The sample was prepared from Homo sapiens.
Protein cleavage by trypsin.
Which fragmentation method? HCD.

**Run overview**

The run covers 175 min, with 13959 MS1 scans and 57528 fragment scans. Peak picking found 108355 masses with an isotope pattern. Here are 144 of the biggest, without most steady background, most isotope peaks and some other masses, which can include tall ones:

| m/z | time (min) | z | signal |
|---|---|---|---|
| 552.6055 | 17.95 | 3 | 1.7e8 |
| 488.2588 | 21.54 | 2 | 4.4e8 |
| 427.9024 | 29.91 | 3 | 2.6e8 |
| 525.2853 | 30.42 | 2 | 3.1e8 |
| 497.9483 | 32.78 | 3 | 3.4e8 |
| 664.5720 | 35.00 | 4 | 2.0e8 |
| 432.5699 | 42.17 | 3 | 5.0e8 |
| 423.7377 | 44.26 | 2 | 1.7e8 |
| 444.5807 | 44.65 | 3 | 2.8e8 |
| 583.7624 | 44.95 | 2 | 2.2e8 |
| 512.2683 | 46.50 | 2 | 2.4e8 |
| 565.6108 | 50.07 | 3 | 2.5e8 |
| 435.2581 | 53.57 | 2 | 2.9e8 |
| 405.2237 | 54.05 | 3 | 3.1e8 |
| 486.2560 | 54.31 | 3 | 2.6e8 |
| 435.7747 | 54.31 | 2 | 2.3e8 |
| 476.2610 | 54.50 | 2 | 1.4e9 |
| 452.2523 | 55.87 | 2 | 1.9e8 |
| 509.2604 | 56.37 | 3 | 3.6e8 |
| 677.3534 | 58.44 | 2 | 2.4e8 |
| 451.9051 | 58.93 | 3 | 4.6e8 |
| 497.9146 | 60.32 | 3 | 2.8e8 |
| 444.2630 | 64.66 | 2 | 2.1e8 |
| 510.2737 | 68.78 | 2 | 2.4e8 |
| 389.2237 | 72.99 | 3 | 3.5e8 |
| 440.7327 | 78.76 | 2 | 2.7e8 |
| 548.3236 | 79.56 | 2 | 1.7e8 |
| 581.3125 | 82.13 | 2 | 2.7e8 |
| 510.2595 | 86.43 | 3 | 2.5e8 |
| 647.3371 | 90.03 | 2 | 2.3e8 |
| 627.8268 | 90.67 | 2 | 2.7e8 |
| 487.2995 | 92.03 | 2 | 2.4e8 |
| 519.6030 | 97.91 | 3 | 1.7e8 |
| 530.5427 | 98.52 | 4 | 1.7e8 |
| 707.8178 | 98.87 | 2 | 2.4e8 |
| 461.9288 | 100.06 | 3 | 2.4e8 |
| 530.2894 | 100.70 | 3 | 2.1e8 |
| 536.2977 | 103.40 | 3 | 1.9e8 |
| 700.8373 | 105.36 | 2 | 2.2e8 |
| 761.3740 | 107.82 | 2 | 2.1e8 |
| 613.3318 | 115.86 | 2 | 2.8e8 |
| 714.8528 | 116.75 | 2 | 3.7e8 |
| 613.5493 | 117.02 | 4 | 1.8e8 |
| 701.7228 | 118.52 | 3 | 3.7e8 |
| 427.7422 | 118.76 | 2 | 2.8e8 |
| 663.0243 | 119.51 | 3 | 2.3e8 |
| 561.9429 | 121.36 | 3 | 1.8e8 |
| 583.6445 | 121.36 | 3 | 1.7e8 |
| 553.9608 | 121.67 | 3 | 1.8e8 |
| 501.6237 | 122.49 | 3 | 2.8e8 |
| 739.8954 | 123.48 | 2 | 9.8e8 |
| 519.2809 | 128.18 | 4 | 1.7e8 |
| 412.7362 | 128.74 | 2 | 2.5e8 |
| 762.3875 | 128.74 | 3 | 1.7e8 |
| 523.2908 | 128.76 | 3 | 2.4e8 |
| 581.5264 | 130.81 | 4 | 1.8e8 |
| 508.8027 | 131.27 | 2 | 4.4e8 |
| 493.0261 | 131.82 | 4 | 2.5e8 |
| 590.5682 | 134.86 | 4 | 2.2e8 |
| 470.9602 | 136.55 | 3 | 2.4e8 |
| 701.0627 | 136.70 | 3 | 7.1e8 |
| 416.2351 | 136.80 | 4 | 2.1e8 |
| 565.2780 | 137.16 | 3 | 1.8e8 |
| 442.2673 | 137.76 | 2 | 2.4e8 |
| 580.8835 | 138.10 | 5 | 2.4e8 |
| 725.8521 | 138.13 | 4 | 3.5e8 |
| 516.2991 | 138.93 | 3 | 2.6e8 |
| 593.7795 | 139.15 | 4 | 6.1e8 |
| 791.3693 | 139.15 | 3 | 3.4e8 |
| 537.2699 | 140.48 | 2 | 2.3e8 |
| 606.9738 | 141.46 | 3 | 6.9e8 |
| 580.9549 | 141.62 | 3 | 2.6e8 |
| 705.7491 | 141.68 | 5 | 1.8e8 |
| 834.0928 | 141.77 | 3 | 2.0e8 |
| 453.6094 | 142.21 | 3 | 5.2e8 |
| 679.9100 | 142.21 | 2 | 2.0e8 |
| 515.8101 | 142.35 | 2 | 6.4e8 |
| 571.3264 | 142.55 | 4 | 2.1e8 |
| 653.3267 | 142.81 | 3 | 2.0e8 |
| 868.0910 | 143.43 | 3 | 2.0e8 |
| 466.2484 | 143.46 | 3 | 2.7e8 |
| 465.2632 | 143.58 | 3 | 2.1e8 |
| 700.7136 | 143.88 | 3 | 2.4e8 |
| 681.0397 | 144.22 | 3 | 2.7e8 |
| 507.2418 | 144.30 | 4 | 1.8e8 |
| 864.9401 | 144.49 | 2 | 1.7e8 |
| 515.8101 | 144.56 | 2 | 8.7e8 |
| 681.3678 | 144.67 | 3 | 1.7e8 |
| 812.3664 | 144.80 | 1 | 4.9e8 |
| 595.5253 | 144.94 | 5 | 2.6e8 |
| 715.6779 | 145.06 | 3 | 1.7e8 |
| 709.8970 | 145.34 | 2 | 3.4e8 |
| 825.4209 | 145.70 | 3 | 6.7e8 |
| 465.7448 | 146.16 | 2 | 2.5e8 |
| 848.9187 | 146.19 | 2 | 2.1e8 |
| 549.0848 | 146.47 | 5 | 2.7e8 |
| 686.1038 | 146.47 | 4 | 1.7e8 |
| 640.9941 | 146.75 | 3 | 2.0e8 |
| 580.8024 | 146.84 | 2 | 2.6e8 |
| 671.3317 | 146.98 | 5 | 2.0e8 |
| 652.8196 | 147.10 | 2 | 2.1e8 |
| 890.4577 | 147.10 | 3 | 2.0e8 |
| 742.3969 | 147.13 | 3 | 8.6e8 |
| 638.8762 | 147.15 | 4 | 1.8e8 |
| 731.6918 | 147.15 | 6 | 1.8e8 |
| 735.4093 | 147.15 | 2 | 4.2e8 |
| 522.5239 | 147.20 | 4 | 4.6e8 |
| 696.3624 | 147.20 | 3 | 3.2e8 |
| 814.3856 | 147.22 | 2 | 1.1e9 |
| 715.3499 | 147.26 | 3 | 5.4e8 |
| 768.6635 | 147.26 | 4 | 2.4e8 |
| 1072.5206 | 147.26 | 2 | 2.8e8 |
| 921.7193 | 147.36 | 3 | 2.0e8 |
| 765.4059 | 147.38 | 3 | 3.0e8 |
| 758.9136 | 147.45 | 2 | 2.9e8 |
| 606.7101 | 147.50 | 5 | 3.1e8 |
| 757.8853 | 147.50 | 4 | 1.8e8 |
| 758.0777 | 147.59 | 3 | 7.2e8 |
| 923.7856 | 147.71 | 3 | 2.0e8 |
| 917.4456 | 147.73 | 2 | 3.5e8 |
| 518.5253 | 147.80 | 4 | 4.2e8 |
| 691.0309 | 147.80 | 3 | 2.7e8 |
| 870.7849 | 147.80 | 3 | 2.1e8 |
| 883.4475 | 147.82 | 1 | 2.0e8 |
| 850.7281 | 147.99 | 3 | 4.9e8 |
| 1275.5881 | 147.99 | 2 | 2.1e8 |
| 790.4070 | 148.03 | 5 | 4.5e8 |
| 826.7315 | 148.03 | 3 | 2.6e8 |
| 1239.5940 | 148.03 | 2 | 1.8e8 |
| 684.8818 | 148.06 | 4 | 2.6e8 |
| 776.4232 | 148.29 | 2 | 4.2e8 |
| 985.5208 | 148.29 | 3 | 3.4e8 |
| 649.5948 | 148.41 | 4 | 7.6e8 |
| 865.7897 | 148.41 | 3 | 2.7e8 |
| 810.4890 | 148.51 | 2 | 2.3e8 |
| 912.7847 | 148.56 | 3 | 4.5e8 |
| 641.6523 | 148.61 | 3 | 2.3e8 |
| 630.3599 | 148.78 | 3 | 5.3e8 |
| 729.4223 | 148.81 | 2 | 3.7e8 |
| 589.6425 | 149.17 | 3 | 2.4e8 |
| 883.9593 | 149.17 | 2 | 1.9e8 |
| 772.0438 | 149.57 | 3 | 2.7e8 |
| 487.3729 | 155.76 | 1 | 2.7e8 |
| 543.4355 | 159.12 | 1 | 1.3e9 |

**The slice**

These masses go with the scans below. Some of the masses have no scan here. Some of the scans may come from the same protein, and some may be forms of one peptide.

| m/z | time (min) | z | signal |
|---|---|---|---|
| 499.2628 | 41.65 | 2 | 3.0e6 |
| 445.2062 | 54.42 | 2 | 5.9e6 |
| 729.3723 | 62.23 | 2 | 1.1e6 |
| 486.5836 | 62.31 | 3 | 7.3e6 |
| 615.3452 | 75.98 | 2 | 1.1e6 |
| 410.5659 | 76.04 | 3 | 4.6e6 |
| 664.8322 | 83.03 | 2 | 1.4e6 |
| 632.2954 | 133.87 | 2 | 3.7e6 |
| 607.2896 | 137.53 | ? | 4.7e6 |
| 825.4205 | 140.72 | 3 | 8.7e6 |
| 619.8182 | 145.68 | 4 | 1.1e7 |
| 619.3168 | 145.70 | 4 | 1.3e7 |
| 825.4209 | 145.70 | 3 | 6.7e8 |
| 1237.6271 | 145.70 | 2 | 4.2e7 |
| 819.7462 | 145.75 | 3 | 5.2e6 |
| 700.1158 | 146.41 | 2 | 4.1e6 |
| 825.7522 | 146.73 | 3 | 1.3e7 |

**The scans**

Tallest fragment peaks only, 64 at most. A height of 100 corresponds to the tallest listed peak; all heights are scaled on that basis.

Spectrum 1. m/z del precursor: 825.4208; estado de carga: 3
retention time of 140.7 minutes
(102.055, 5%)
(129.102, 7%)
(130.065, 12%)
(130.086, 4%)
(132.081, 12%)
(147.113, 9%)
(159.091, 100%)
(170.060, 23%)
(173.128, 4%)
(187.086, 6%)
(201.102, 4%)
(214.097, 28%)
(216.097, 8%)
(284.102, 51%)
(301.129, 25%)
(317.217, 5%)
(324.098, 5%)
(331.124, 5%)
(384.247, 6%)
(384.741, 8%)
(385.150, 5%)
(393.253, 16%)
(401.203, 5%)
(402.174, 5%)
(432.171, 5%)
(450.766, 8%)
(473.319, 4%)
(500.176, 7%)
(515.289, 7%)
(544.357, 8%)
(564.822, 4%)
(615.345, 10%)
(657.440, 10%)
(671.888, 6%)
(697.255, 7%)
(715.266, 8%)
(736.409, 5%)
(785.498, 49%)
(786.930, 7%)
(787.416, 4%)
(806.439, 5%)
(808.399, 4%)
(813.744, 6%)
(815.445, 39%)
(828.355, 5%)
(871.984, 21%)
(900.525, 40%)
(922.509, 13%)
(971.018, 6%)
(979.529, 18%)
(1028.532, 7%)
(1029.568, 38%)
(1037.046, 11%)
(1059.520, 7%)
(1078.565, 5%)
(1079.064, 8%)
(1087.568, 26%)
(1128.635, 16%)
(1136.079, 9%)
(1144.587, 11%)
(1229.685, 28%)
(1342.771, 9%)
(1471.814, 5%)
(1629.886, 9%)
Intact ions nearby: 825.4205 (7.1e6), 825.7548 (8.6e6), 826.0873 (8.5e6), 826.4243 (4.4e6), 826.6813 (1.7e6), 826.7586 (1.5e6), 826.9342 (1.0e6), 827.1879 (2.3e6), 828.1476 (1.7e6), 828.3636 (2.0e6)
What each peak is:
immonium E	102.06
y1-H2O	129.10
y1-NH3	130.09
y1	147.11
immonium W	159.09
int(NT)	216.10
b2-NH3	284.10
b2	301.13
y3	317.22
int(NTD)	331.12
y7-NH3++	384.74
b3-NH3	385.15
y7++	393.25
int(LGTE)	401.20
b3	402.17
int(TDNT)	432.17
y8++	450.77
y4	473.32
b4-NH3	500.18
y9++	515.29
y5	544.36
y10++	564.82
y11++	615.35
y6	657.44
y12++	671.89
b6-NH3	715.27
y13++	736.41
y7	785.50
y14++	786.93
y15-H2O++	806.44
y15++	815.45
b7-NH3	828.36
y16++	871.98
y8	900.53
y17++	922.51
y18-NH3++	971.02
y18++	979.53
y19-NH3++	1028.53
y9	1029.57
y19++	1037.05
y20-H2O++	1078.57
y20-NH3++	1079.06
y20++	1087.57
y10	1128.64
y21-NH3++	1136.08
y21++	1144.59
y11	1229.69
y12	1342.77
y13	1471.81
y15	1629.89
Putative IDs: {"WNTDNTLGTEITVEDQLARGLK": "99%"}
From: Non-selective voltage-gated ion channel VDAC1 (VDAC1, P21796)

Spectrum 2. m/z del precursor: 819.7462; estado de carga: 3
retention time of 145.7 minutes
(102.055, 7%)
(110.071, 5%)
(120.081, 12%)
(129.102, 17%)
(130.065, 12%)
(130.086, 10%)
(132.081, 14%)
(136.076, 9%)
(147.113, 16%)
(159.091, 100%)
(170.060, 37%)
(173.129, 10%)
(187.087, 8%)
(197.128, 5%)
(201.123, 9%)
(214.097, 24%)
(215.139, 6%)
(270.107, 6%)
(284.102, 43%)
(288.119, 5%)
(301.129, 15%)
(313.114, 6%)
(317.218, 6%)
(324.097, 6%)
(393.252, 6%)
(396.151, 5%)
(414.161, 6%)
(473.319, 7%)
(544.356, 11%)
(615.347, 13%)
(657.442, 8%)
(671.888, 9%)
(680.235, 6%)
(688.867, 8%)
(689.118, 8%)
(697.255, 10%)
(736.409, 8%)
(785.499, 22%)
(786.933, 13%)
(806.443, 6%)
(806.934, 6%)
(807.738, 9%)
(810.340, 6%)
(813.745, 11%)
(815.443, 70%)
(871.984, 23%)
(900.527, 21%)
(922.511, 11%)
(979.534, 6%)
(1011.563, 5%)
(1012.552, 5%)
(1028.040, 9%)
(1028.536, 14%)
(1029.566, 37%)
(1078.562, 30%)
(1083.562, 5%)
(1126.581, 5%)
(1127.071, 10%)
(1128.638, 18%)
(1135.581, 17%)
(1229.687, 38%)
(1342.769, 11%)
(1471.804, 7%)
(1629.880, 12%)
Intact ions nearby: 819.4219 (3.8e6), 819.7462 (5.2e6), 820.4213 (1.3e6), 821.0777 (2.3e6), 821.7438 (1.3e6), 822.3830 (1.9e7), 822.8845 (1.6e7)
Compared with scan 1, this peptide measures about 17.02 Da lighter. Recurring here: that scan's y12++, y13, y13++, y14++, y15, y15++, y16++ and y17++. Shifted by that mass, divided by the ion's charge: scan 1's y19++ to 1028.54.
What each peak is:
immonium E	102.06
y1-H2O	129.10
y1-NH3	130.09
y1	147.11
immonium W	159.09
int(TV-CO)	173.13
int(TL-H2O)	197.13
int(TV)	201.12
int(TL)	215.14
int(GTE-H2O)	270.11
b2-NH3	284.10
int(GTE)	288.12
b2	301.13
y3	317.22
y7++	393.25
y4	473.32
y5	544.36
y11++	615.35
y6	657.44
y12++	671.89
b6-H2O	697.26
y13++	736.41
y7	785.50
y14++	786.93
y15-H2O++	806.44
y15-NH3++	806.93
b7-H2O	810.34
prec-H2O+++	813.75
y15++	815.44
y16++	871.98
y8	900.53
y17++	922.51
y9-H2O	1011.56
y19++	1028.54
y9	1029.57
y21-H2O++	1127.07
y10	1128.64
y11	1229.69
y12	1342.77
y13	1471.80
y15	1629.88
Putative IDs: {"WNTDN[Ammonia-loss]TLGTEITVEDQLARGLK": "60%"}
From: Non-selective voltage-gated ion channel VDAC1 (VDAC1, P21796), if the peptide is right

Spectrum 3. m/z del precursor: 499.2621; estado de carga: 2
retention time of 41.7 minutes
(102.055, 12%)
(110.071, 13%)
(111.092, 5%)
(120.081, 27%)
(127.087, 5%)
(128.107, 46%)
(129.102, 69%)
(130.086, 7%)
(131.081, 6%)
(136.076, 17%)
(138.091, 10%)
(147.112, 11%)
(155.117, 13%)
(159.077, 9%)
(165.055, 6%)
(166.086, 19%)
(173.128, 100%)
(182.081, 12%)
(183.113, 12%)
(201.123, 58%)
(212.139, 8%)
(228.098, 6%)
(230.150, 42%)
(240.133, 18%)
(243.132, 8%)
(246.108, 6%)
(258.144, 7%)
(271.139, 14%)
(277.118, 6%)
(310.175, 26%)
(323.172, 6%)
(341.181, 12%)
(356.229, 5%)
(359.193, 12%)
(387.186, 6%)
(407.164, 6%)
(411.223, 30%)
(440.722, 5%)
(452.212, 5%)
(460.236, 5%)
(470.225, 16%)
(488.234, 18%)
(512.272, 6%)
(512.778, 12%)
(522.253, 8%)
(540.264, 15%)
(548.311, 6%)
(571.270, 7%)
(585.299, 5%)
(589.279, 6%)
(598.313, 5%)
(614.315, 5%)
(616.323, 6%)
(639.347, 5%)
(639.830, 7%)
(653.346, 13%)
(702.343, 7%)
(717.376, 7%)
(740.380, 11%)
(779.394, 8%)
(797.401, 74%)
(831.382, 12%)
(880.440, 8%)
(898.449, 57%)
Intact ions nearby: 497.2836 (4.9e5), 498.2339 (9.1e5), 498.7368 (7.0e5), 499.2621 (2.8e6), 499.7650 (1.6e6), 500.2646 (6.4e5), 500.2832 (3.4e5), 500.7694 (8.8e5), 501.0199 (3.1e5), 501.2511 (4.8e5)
What each peak is:
immonium E	102.06
int(TG-CO)	131.08
immonium Y	136.08
int(TG)	159.08
a2	173.13
y1	182.08
b2-H2O	183.11
b2	201.12
int(TGS-H2O)	228.10
a3	230.15
b3-H2O	240.13
int(LE)	243.13
int(TGS)	246.11
b3	258.14
y2	310.18
int(ETK-H2O)	341.18
int(ETK)	359.19
int(GSLE)	387.19
y3	411.22
y8-H2O++	440.72
y4-H2O	522.25
y4	540.26
y5	653.35
y6	740.38
y7-H2O	779.39
y7	797.40
y8-H2O	880.44
y8	898.45
Putative IDs: {"VTGSLETKY": "99%"}
From: Non-selective voltage-gated ion channel VDAC1 (VDAC1, P21796)

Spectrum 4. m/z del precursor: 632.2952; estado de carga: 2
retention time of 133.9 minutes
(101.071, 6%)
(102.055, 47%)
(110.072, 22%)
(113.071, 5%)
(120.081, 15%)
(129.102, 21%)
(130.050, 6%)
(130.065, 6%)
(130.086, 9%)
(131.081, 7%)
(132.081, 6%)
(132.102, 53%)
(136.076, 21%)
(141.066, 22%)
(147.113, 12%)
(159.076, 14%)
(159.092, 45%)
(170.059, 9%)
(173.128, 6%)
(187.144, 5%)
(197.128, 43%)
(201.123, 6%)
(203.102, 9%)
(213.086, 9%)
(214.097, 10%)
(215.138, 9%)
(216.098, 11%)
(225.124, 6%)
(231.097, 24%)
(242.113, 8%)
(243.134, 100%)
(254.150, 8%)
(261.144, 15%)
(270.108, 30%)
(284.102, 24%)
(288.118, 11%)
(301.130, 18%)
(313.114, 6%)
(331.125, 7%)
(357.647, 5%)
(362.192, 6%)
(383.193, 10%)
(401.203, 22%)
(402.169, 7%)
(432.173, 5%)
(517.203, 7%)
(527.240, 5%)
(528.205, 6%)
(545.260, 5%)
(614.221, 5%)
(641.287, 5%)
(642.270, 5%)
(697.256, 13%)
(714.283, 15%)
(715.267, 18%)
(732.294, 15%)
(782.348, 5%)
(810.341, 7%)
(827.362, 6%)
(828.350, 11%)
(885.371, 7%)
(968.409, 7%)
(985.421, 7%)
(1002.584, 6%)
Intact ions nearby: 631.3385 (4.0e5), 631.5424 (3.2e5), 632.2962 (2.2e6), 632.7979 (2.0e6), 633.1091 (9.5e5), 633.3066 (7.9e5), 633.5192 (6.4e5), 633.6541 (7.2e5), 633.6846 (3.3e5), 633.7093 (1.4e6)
Relative to scan 1, this peptide measures about 1210.66 Da lighter. Recurring here: scan 1's b2. Moved by the same mass: scan 1's y12 to 132.10 (y1 here), y13 to 261.14 (y2 here).
What each peak is:
immonium E	102.06
int(GT-CO)	131.08
y1	132.10
int(GT-H2O)	141.07
int(GT)	159.08
immonium W	159.09
int(TL-CO)	187.14
int(TL-H2O)	197.13
int(TE-CO)	203.10
int(TE-H2O)	213.09
int(TL)	215.14
int(NT)	216.10
int(TE)	231.10
y2-H2O	243.13
y2	261.14
int(GTE-H2O)	270.11
b2-NH3	284.10
int(GTE)	288.12
b2	301.13
int(NTD-H2O)	313.11
int(NTD)	331.13
y3	362.19
y4-H2O	401.20
int(TDNT)	432.17
b4	517.20
b5-NH3	614.22
b6-H2O	714.28
b6-NH3	715.27
b6	732.29
b7-H2O	827.36
b7-NH3	828.35
b8-NH3	885.37
Putative IDs: {"WNTDNTLGTEI": "99%"}
From: Non-selective voltage-gated ion channel VDAC1 (VDAC1, P21796) (or a close relative)

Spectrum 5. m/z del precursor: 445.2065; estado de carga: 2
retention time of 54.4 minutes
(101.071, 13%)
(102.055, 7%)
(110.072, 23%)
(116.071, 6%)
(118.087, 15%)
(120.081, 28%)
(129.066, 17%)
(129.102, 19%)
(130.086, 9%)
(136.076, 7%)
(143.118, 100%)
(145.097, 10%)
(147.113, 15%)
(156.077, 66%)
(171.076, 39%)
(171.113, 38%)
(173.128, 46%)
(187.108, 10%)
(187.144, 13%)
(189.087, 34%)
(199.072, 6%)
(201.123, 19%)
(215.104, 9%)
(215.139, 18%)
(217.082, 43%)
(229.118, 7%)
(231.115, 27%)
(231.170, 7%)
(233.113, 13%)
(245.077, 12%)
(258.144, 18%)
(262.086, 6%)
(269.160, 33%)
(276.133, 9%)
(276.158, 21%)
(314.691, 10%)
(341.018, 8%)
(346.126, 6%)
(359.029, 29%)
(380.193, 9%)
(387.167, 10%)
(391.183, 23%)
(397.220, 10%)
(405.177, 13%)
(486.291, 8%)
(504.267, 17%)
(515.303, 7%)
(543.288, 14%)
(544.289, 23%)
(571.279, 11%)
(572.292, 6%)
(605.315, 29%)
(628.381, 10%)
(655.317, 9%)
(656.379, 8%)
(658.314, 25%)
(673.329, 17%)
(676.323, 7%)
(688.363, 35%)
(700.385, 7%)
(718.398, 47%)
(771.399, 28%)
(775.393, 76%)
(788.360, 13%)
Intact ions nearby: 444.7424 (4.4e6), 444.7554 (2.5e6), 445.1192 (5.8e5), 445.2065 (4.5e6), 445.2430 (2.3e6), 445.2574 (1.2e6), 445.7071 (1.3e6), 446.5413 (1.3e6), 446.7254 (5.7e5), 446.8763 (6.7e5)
What each peak is:
immonium Q	101.07
immonium E	102.06
immonium H	110.07
immonium F	120.08
y1	156.08
a2	189.09
b2-H2O	199.07
b2	217.08
y2	269.16
b3	346.13
y3-NH3	380.19
int(EFQ-H2O)	387.17
y3	397.22
int(EFQ)	405.18
y4	544.29
y5-H2O	655.32
y5	673.33
y6	788.36
Putative IDs: {"TDEFQLH": "99%"}
From: Non-selective voltage-gated ion channel VDAC1 (VDAC1, P21796)

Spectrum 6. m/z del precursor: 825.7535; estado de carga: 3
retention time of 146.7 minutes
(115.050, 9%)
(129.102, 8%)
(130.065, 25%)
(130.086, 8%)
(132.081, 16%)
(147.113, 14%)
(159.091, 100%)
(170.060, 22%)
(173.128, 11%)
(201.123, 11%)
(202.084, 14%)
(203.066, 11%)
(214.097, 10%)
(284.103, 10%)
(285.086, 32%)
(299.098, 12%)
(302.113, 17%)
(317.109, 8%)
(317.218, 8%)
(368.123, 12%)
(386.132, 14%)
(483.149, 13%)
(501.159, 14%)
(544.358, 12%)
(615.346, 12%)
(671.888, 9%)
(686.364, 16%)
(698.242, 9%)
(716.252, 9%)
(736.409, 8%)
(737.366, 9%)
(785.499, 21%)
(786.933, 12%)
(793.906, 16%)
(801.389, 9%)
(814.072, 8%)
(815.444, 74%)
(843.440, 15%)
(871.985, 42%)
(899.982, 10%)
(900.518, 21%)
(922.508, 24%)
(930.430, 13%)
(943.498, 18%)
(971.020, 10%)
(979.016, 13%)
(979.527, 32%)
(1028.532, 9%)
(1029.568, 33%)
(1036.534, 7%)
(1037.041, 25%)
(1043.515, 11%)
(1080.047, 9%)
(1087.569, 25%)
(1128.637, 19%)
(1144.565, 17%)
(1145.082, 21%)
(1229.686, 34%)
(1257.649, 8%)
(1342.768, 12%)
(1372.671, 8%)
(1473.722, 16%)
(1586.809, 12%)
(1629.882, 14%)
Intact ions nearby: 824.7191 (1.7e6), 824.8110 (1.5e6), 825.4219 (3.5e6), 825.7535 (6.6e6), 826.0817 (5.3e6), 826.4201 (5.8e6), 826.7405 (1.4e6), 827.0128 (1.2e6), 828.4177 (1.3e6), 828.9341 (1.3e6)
Relative to scan 1, this peptide measures about 1.00 Da heavier. The peaks in common include scan 1's y14++, y15, y15++, y16++, y17++, y18++, y19++ and y20++. Shifted by that mass, divided by the ion's charge: scan 1's y21++ to 1145.08.
What each peak is:
y1-H2O	129.10
y1-NH3	130.09
y1	147.11
immonium W	159.09
int(TV-CO)	173.13
int(TV)	201.12
b2-H2O	284.10
b2-NH3	285.09
b2	302.11
y3	317.22
b3-NH3	386.13
b4-NH3	501.16
y5	544.36
y11++	615.35
y12++	671.89
b6-NH3	716.25
y13++	736.41
y7	785.50
y14++	786.93
y15++	815.44
y16++	871.99
y8	900.52
y17++	922.51
y18-NH3++	971.02
y18++	979.53
y19-NH3++	1028.53
y9	1029.57
y19++	1037.04
y20++	1087.57
y10	1128.64
y21++	1145.08
y11	1229.69
y12	1342.77
y15	1629.88
Putative IDs: {"WN[Deamidated]TDNTLGTEITVEDQLARGLK": "90%"}
From: Non-selective voltage-gated ion channel VDAC1 (VDAC1, P21796)

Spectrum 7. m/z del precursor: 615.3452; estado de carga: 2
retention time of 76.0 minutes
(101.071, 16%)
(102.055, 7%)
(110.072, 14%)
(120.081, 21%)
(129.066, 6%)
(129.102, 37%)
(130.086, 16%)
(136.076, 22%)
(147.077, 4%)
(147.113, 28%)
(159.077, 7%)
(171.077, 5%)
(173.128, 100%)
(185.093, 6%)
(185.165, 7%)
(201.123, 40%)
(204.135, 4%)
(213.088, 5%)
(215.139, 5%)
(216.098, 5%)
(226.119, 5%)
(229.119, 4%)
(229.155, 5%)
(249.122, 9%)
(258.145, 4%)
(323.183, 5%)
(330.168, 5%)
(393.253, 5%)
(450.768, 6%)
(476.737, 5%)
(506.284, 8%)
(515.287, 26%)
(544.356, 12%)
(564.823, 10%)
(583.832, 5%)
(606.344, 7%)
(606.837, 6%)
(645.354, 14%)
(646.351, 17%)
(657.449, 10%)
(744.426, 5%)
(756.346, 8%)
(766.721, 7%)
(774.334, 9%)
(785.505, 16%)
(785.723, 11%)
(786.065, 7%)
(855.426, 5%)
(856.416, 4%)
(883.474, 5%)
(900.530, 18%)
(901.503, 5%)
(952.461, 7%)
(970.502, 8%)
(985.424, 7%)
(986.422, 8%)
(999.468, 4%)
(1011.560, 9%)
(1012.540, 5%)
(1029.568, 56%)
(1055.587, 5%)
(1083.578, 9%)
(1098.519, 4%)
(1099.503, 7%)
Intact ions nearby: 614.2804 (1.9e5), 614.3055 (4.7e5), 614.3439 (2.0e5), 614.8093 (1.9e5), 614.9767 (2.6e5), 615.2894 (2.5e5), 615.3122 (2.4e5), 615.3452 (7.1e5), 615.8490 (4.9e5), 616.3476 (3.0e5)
Relative to scan 1, the neutral mass is about 1244.56 Da lighter. Recurring here: scan 1's y6, y7, y7++, y8, y8++, y9, y9++ and y10++.
What each peak is:
immonium Q	101.07
immonium E	102.06
y1-H2O	129.10
y1-NH3	130.09
y1	147.11
a2	173.13
b2	201.12
int(VE)	229.12
b3	330.17
y7++	393.25
y8++	450.77
b9-H2O++	476.74
y9-H2O++	506.28
y9++	515.29
y5	544.36
y10++	564.82
prec-H2O++	606.34
prec-NH3++	606.84
y6	657.45
y7	785.51
y8	900.53
b9	970.50
y9-H2O	1011.56
y9-NH3	1012.54
y9	1029.57
a10	1055.59
b10	1083.58
Putative IDs: {"TVEDQLARGLK": "99%"}
From: Non-selective voltage-gated ion channel VDAC1 (VDAC1, P21796)

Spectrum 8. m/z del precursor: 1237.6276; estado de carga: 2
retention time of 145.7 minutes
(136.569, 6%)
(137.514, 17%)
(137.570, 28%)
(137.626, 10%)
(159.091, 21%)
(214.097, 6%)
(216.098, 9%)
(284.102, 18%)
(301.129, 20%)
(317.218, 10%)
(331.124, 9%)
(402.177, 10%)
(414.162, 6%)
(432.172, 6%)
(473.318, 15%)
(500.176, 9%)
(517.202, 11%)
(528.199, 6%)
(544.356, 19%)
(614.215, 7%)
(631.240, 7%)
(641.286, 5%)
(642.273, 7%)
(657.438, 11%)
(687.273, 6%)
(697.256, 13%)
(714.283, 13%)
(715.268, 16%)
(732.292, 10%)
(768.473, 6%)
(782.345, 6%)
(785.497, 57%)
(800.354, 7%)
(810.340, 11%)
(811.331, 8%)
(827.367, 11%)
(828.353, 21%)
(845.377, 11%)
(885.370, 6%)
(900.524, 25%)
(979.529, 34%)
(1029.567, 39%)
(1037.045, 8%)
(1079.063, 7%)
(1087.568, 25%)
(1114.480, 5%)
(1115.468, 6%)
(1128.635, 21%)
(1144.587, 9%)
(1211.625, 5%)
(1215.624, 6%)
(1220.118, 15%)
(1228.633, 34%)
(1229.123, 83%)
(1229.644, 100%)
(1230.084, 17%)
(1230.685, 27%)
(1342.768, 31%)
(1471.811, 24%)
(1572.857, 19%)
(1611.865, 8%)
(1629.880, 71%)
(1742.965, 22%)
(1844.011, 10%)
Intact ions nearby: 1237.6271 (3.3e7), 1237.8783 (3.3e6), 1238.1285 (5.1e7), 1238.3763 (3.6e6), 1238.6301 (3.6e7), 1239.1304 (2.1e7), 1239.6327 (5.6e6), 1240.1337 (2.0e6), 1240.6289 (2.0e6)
Same neutral mass as scan 1, at another charge, but 5 min later. The peaks in common include that scan's y10, y12, y13, y15, y18++, y19++, y20++ and y21++.
What each peak is:
immonium W	159.09
int(NT)	216.10
b2-NH3	284.10
b2	301.13
y3	317.22
int(NTD)	331.12
b3	402.18
int(TDNT)	432.17
y4	473.32
b4-NH3	500.18
b4	517.20
y5	544.36
b5-NH3	614.22
b5	631.24
y6	657.44
b6-H2O	714.28
b6-NH3	715.27
b6	732.29
y7-NH3	768.47
y7	785.50
b7-H2O	827.37
b7-NH3	828.35
b7	845.38
b8-NH3	885.37
y8	900.52
y18++	979.53
y9	1029.57
y19++	1037.05
y20-NH3++	1079.06
y20++	1087.57
b10-H2O	1114.48
b10-NH3	1115.47
y10	1128.64
y21++	1144.59
prec-H2O++	1228.63
prec-NH3++	1229.12
y12	1342.77
y13	1471.81
y14	1572.86
y15-H2O	1611.87
y15	1629.88
y16	1742.97
y17	1844.01
Putative IDs: {"WNTDNTLGTEITVEDQLARGLK": "99%"}
From: Non-selective voltage-gated ion channel VDAC1 (VDAC1, P21796)

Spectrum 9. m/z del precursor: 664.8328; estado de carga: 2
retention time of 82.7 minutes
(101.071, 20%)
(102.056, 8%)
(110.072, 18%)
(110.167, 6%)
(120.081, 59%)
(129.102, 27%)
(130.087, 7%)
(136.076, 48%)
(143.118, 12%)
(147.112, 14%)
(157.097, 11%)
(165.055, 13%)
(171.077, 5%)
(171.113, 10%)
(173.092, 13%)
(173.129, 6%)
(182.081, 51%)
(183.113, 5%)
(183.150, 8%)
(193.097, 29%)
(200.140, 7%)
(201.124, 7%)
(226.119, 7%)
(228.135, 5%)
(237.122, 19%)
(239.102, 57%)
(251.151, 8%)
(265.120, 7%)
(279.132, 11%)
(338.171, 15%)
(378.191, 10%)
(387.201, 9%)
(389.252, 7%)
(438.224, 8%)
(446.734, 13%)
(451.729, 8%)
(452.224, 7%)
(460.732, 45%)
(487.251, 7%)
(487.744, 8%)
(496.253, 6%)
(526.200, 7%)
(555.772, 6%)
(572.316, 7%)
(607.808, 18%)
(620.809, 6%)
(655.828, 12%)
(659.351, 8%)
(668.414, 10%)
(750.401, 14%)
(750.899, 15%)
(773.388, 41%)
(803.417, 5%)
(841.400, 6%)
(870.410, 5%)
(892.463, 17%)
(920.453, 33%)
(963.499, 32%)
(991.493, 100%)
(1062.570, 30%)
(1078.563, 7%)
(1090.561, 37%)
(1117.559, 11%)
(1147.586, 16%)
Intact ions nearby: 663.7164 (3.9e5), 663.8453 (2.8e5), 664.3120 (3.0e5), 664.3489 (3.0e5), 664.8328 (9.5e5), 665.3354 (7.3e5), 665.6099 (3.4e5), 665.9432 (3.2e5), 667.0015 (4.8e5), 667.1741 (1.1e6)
What each peak is:
immonium Q	101.07
immonium F	120.08
int(VG-CO)	129.10
immonium Y	136.08
int(AV-CO)	143.12
int(VG)	157.10
int(AV)	171.11
int(VT-CO)	173.13
y1	182.08
int(VT-H2O)	183.11
int(VT)	201.12
int(AVG)	228.14
y2	239.10
y3	338.17
b7-H2O++	378.19
b7++	387.20
b8-H2O++	451.73
b8-NH3++	452.22
b8++	460.73
b9-H2O++	487.25
b9++	496.25
b5	572.32
prec-H2O++	655.83
b6	659.35
b7	773.39
a8	892.46
b8	920.45
a9	963.50
b9	991.49
a10	1062.57
b10	1090.56
b11	1147.59
Putative IDs: {"SRVTQSNFAVGY": "99%"}
From: Non-selective voltage-gated ion channel VDAC1 (VDAC1, P21796)

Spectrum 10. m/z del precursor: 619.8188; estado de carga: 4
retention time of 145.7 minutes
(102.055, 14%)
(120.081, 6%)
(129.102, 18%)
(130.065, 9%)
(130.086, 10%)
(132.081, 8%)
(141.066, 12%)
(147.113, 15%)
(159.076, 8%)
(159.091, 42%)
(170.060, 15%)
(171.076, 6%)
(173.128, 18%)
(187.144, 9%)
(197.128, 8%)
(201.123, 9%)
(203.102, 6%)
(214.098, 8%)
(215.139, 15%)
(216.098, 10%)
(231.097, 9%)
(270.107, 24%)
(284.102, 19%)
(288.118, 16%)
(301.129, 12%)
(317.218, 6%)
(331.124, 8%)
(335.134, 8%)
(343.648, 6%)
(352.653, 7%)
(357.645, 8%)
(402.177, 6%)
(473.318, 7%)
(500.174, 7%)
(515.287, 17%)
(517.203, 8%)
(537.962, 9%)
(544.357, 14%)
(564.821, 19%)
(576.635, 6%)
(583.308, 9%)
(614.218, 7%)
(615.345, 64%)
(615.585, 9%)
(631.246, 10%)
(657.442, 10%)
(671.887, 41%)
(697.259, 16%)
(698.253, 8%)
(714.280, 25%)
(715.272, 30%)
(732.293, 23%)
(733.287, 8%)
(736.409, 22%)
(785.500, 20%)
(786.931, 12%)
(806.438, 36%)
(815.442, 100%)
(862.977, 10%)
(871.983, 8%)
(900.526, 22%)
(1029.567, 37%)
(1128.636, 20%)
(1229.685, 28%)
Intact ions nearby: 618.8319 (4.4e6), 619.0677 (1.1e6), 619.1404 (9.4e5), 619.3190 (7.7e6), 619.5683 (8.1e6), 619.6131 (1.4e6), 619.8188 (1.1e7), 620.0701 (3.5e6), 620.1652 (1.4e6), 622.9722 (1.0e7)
What each peak is:
immonium E	102.06
y1-H2O	129.10
y1-NH3	130.09
int(GT-H2O)	141.07
y1	147.11
int(GT)	159.08
immonium W	159.09
int(TV-CO)	173.13
int(TL-CO)	187.14
int(TL-H2O)	197.13
int(TV)	201.12
int(TE-CO)	203.10
int(TL)	215.14
int(NT)	216.10
int(TE)	231.10
int(GTE-H2O)	270.11
b2-NH3	284.10
int(GTE)	288.12
b2	301.13
y3	317.22
int(NTD)	331.12
b3	402.18
y4	473.32
b4-NH3	500.17
y9++	515.29
b4	517.20
y5	544.36
y10++	564.82
b5-NH3	614.22
y11++	615.35
b5	631.25
y6	657.44
y12++	671.89
b6-H2O	714.28
b6-NH3	715.27
b6	732.29
y13++	736.41
y7	785.50
y14++	786.93
y15-H2O++	806.44
y15++	815.44
y16-H2O++	862.98
y16++	871.98
y8	900.53
y9	1029.57
y10	1128.64
y11	1229.69
Putative IDs: {"WNTDNTLGTEITVEDQLARGLK as its M+2 isotope": "99%"}
From: Non-selective voltage-gated ion channel VDAC1 (VDAC1, P21796)

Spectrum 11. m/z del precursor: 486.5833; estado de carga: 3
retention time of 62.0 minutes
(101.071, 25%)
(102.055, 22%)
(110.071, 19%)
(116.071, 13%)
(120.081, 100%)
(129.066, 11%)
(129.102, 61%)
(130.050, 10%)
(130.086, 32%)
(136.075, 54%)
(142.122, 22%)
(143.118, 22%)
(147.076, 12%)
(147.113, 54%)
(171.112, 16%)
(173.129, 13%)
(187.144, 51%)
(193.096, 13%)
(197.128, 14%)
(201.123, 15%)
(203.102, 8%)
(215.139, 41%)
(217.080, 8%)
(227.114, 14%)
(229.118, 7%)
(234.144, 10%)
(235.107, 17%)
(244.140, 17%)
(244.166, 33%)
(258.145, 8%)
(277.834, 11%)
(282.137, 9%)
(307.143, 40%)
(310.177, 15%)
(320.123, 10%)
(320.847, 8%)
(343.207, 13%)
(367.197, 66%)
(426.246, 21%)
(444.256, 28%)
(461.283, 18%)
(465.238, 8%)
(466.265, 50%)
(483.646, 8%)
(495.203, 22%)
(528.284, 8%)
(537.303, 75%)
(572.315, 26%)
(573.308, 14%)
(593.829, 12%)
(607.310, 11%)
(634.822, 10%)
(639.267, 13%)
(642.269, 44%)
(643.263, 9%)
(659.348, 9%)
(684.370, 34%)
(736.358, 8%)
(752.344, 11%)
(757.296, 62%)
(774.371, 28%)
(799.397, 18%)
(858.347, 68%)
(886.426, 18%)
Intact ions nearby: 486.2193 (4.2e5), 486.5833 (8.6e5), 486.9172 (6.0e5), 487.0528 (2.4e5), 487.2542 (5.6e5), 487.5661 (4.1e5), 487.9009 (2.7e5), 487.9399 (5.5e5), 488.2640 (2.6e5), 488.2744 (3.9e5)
What each peak is:
immonium Q	101.07
immonium F	120.08
y1-H2O	129.10
y1-NH3	130.09
immonium Y	136.08
int(AV-CO)	143.12
y2-NH3++	147.08
y1	147.11
int(AV)	171.11
int(VT-CO)	173.13
int(VT)	201.12
b2-NH3	227.11
b2	244.14
y2	310.18
b3	343.21
y3	367.20
b4-H2O	426.25
b4	444.26
y4	466.27
y5	537.30
b5	572.32
b6	659.35
y6	684.37
b7	774.37
y7	799.40
y8	886.43
Putative IDs: {"SRVTQSN[Deamidated]FAVGYK": "99%"}
From: Non-selective voltage-gated ion channel VDAC1 (VDAC1, P21796)

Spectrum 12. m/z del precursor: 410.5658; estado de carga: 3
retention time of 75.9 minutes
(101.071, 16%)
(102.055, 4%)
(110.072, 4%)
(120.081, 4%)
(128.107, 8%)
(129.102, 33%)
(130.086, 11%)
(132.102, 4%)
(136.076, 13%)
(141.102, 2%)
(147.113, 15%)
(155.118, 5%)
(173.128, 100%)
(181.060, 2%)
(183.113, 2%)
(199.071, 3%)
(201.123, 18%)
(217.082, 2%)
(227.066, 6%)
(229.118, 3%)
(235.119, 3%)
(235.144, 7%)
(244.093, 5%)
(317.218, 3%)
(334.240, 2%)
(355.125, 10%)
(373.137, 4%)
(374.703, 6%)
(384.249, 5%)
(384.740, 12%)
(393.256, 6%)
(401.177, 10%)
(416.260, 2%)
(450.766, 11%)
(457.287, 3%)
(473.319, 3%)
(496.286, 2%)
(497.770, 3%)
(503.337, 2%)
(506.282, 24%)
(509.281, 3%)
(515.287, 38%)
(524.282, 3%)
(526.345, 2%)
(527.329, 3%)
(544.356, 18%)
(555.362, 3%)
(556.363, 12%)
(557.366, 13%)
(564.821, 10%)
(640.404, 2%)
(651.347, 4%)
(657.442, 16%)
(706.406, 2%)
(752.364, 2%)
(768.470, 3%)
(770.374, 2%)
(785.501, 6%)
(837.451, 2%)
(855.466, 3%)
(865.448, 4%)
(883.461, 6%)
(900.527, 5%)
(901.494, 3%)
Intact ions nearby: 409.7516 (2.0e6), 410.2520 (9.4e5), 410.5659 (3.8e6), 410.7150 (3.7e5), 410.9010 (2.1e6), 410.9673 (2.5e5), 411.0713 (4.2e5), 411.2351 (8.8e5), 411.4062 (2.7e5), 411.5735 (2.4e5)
Same neutral mass as scan 7, at another charge and at about the same time. The peaks in common include scan 7's y5, y6, y7, y7++, y8, y8++, y9++ and y10++.
What each peak is:
immonium Q	101.07
immonium E	102.06
y1-H2O	129.10
y1-NH3	130.09
y1	147.11
a2	173.13
b2-H2O	183.11
b2	201.12
int(VE)	229.12
int(DQ)	244.09
y3	317.22
int(EDQ-H2O)	355.13
int(EDQ)	373.14
y7-NH3++	384.74
y7++	393.26
y8++	450.77
y4	473.32
y9-H2O++	506.28
y9++	515.29
y5-NH3	527.33
y5	544.36
y10++	564.82
y6	657.44
y7-NH3	768.47
y7	785.50
y8	900.53
Putative IDs: {"TVEDQLARGLK": "99%"}
From: Non-selective voltage-gated ion channel VDAC1 (VDAC1, P21796)

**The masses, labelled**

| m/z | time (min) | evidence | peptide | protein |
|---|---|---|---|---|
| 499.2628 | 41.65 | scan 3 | VTGSLETKY | VDAC1 |
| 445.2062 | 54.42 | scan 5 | TDEFQLH | VDAC1 |
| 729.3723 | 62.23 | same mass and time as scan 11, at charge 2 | SRVTQSN[Deamidated]FAVGYK | VDAC1 |
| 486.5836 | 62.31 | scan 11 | SRVTQSN[Deamidated]FAVGYK | VDAC1 |
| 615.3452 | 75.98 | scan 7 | TVEDQLARGLK | VDAC1 |
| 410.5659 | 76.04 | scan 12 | TVEDQLARGLK | VDAC1 |
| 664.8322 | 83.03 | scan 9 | SRVTQSNFAVGY | VDAC1 |
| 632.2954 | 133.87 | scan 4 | WNTDNTLGTEI | VDAC1 (or a close relative) |
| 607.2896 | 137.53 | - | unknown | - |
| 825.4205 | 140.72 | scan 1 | WNTDNTLGTEITVEDQLARGLK | VDAC1 |
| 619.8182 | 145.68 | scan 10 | WNTDNTLGTEITVEDQLARGLK as its M+2 isotope | VDAC1 |
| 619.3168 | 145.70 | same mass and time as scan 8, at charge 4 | WNTDNTLGTEITVEDQLARGLK | VDAC1 |
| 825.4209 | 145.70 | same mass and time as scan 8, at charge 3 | WNTDNTLGTEITVEDQLARGLK | VDAC1 |
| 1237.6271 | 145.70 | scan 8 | WNTDNTLGTEITVEDQLARGLK | VDAC1 |
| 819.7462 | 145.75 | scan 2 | WNTDN[Ammonia-loss]TLGTEITVEDQLARGLK (uncertain) | VDAC1, if the peptide is right |
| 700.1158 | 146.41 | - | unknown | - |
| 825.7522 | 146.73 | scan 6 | WN[Deamidated]TDNTLGTEITVEDQLARGLK | VDAC1 |

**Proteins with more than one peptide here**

- Scans 1, 3, 4, 5, 6, 7, 8, 9, 10, 11 and 12: 7 peptides of Non-selective voltage-gated ion channel VDAC1 (VDAC1, P21796). These scans cover residues 54-62, 75-96 and 162-181 of its 283 residues. 1 of the peptides could also come from a close relative. Scan 2 may belong here too.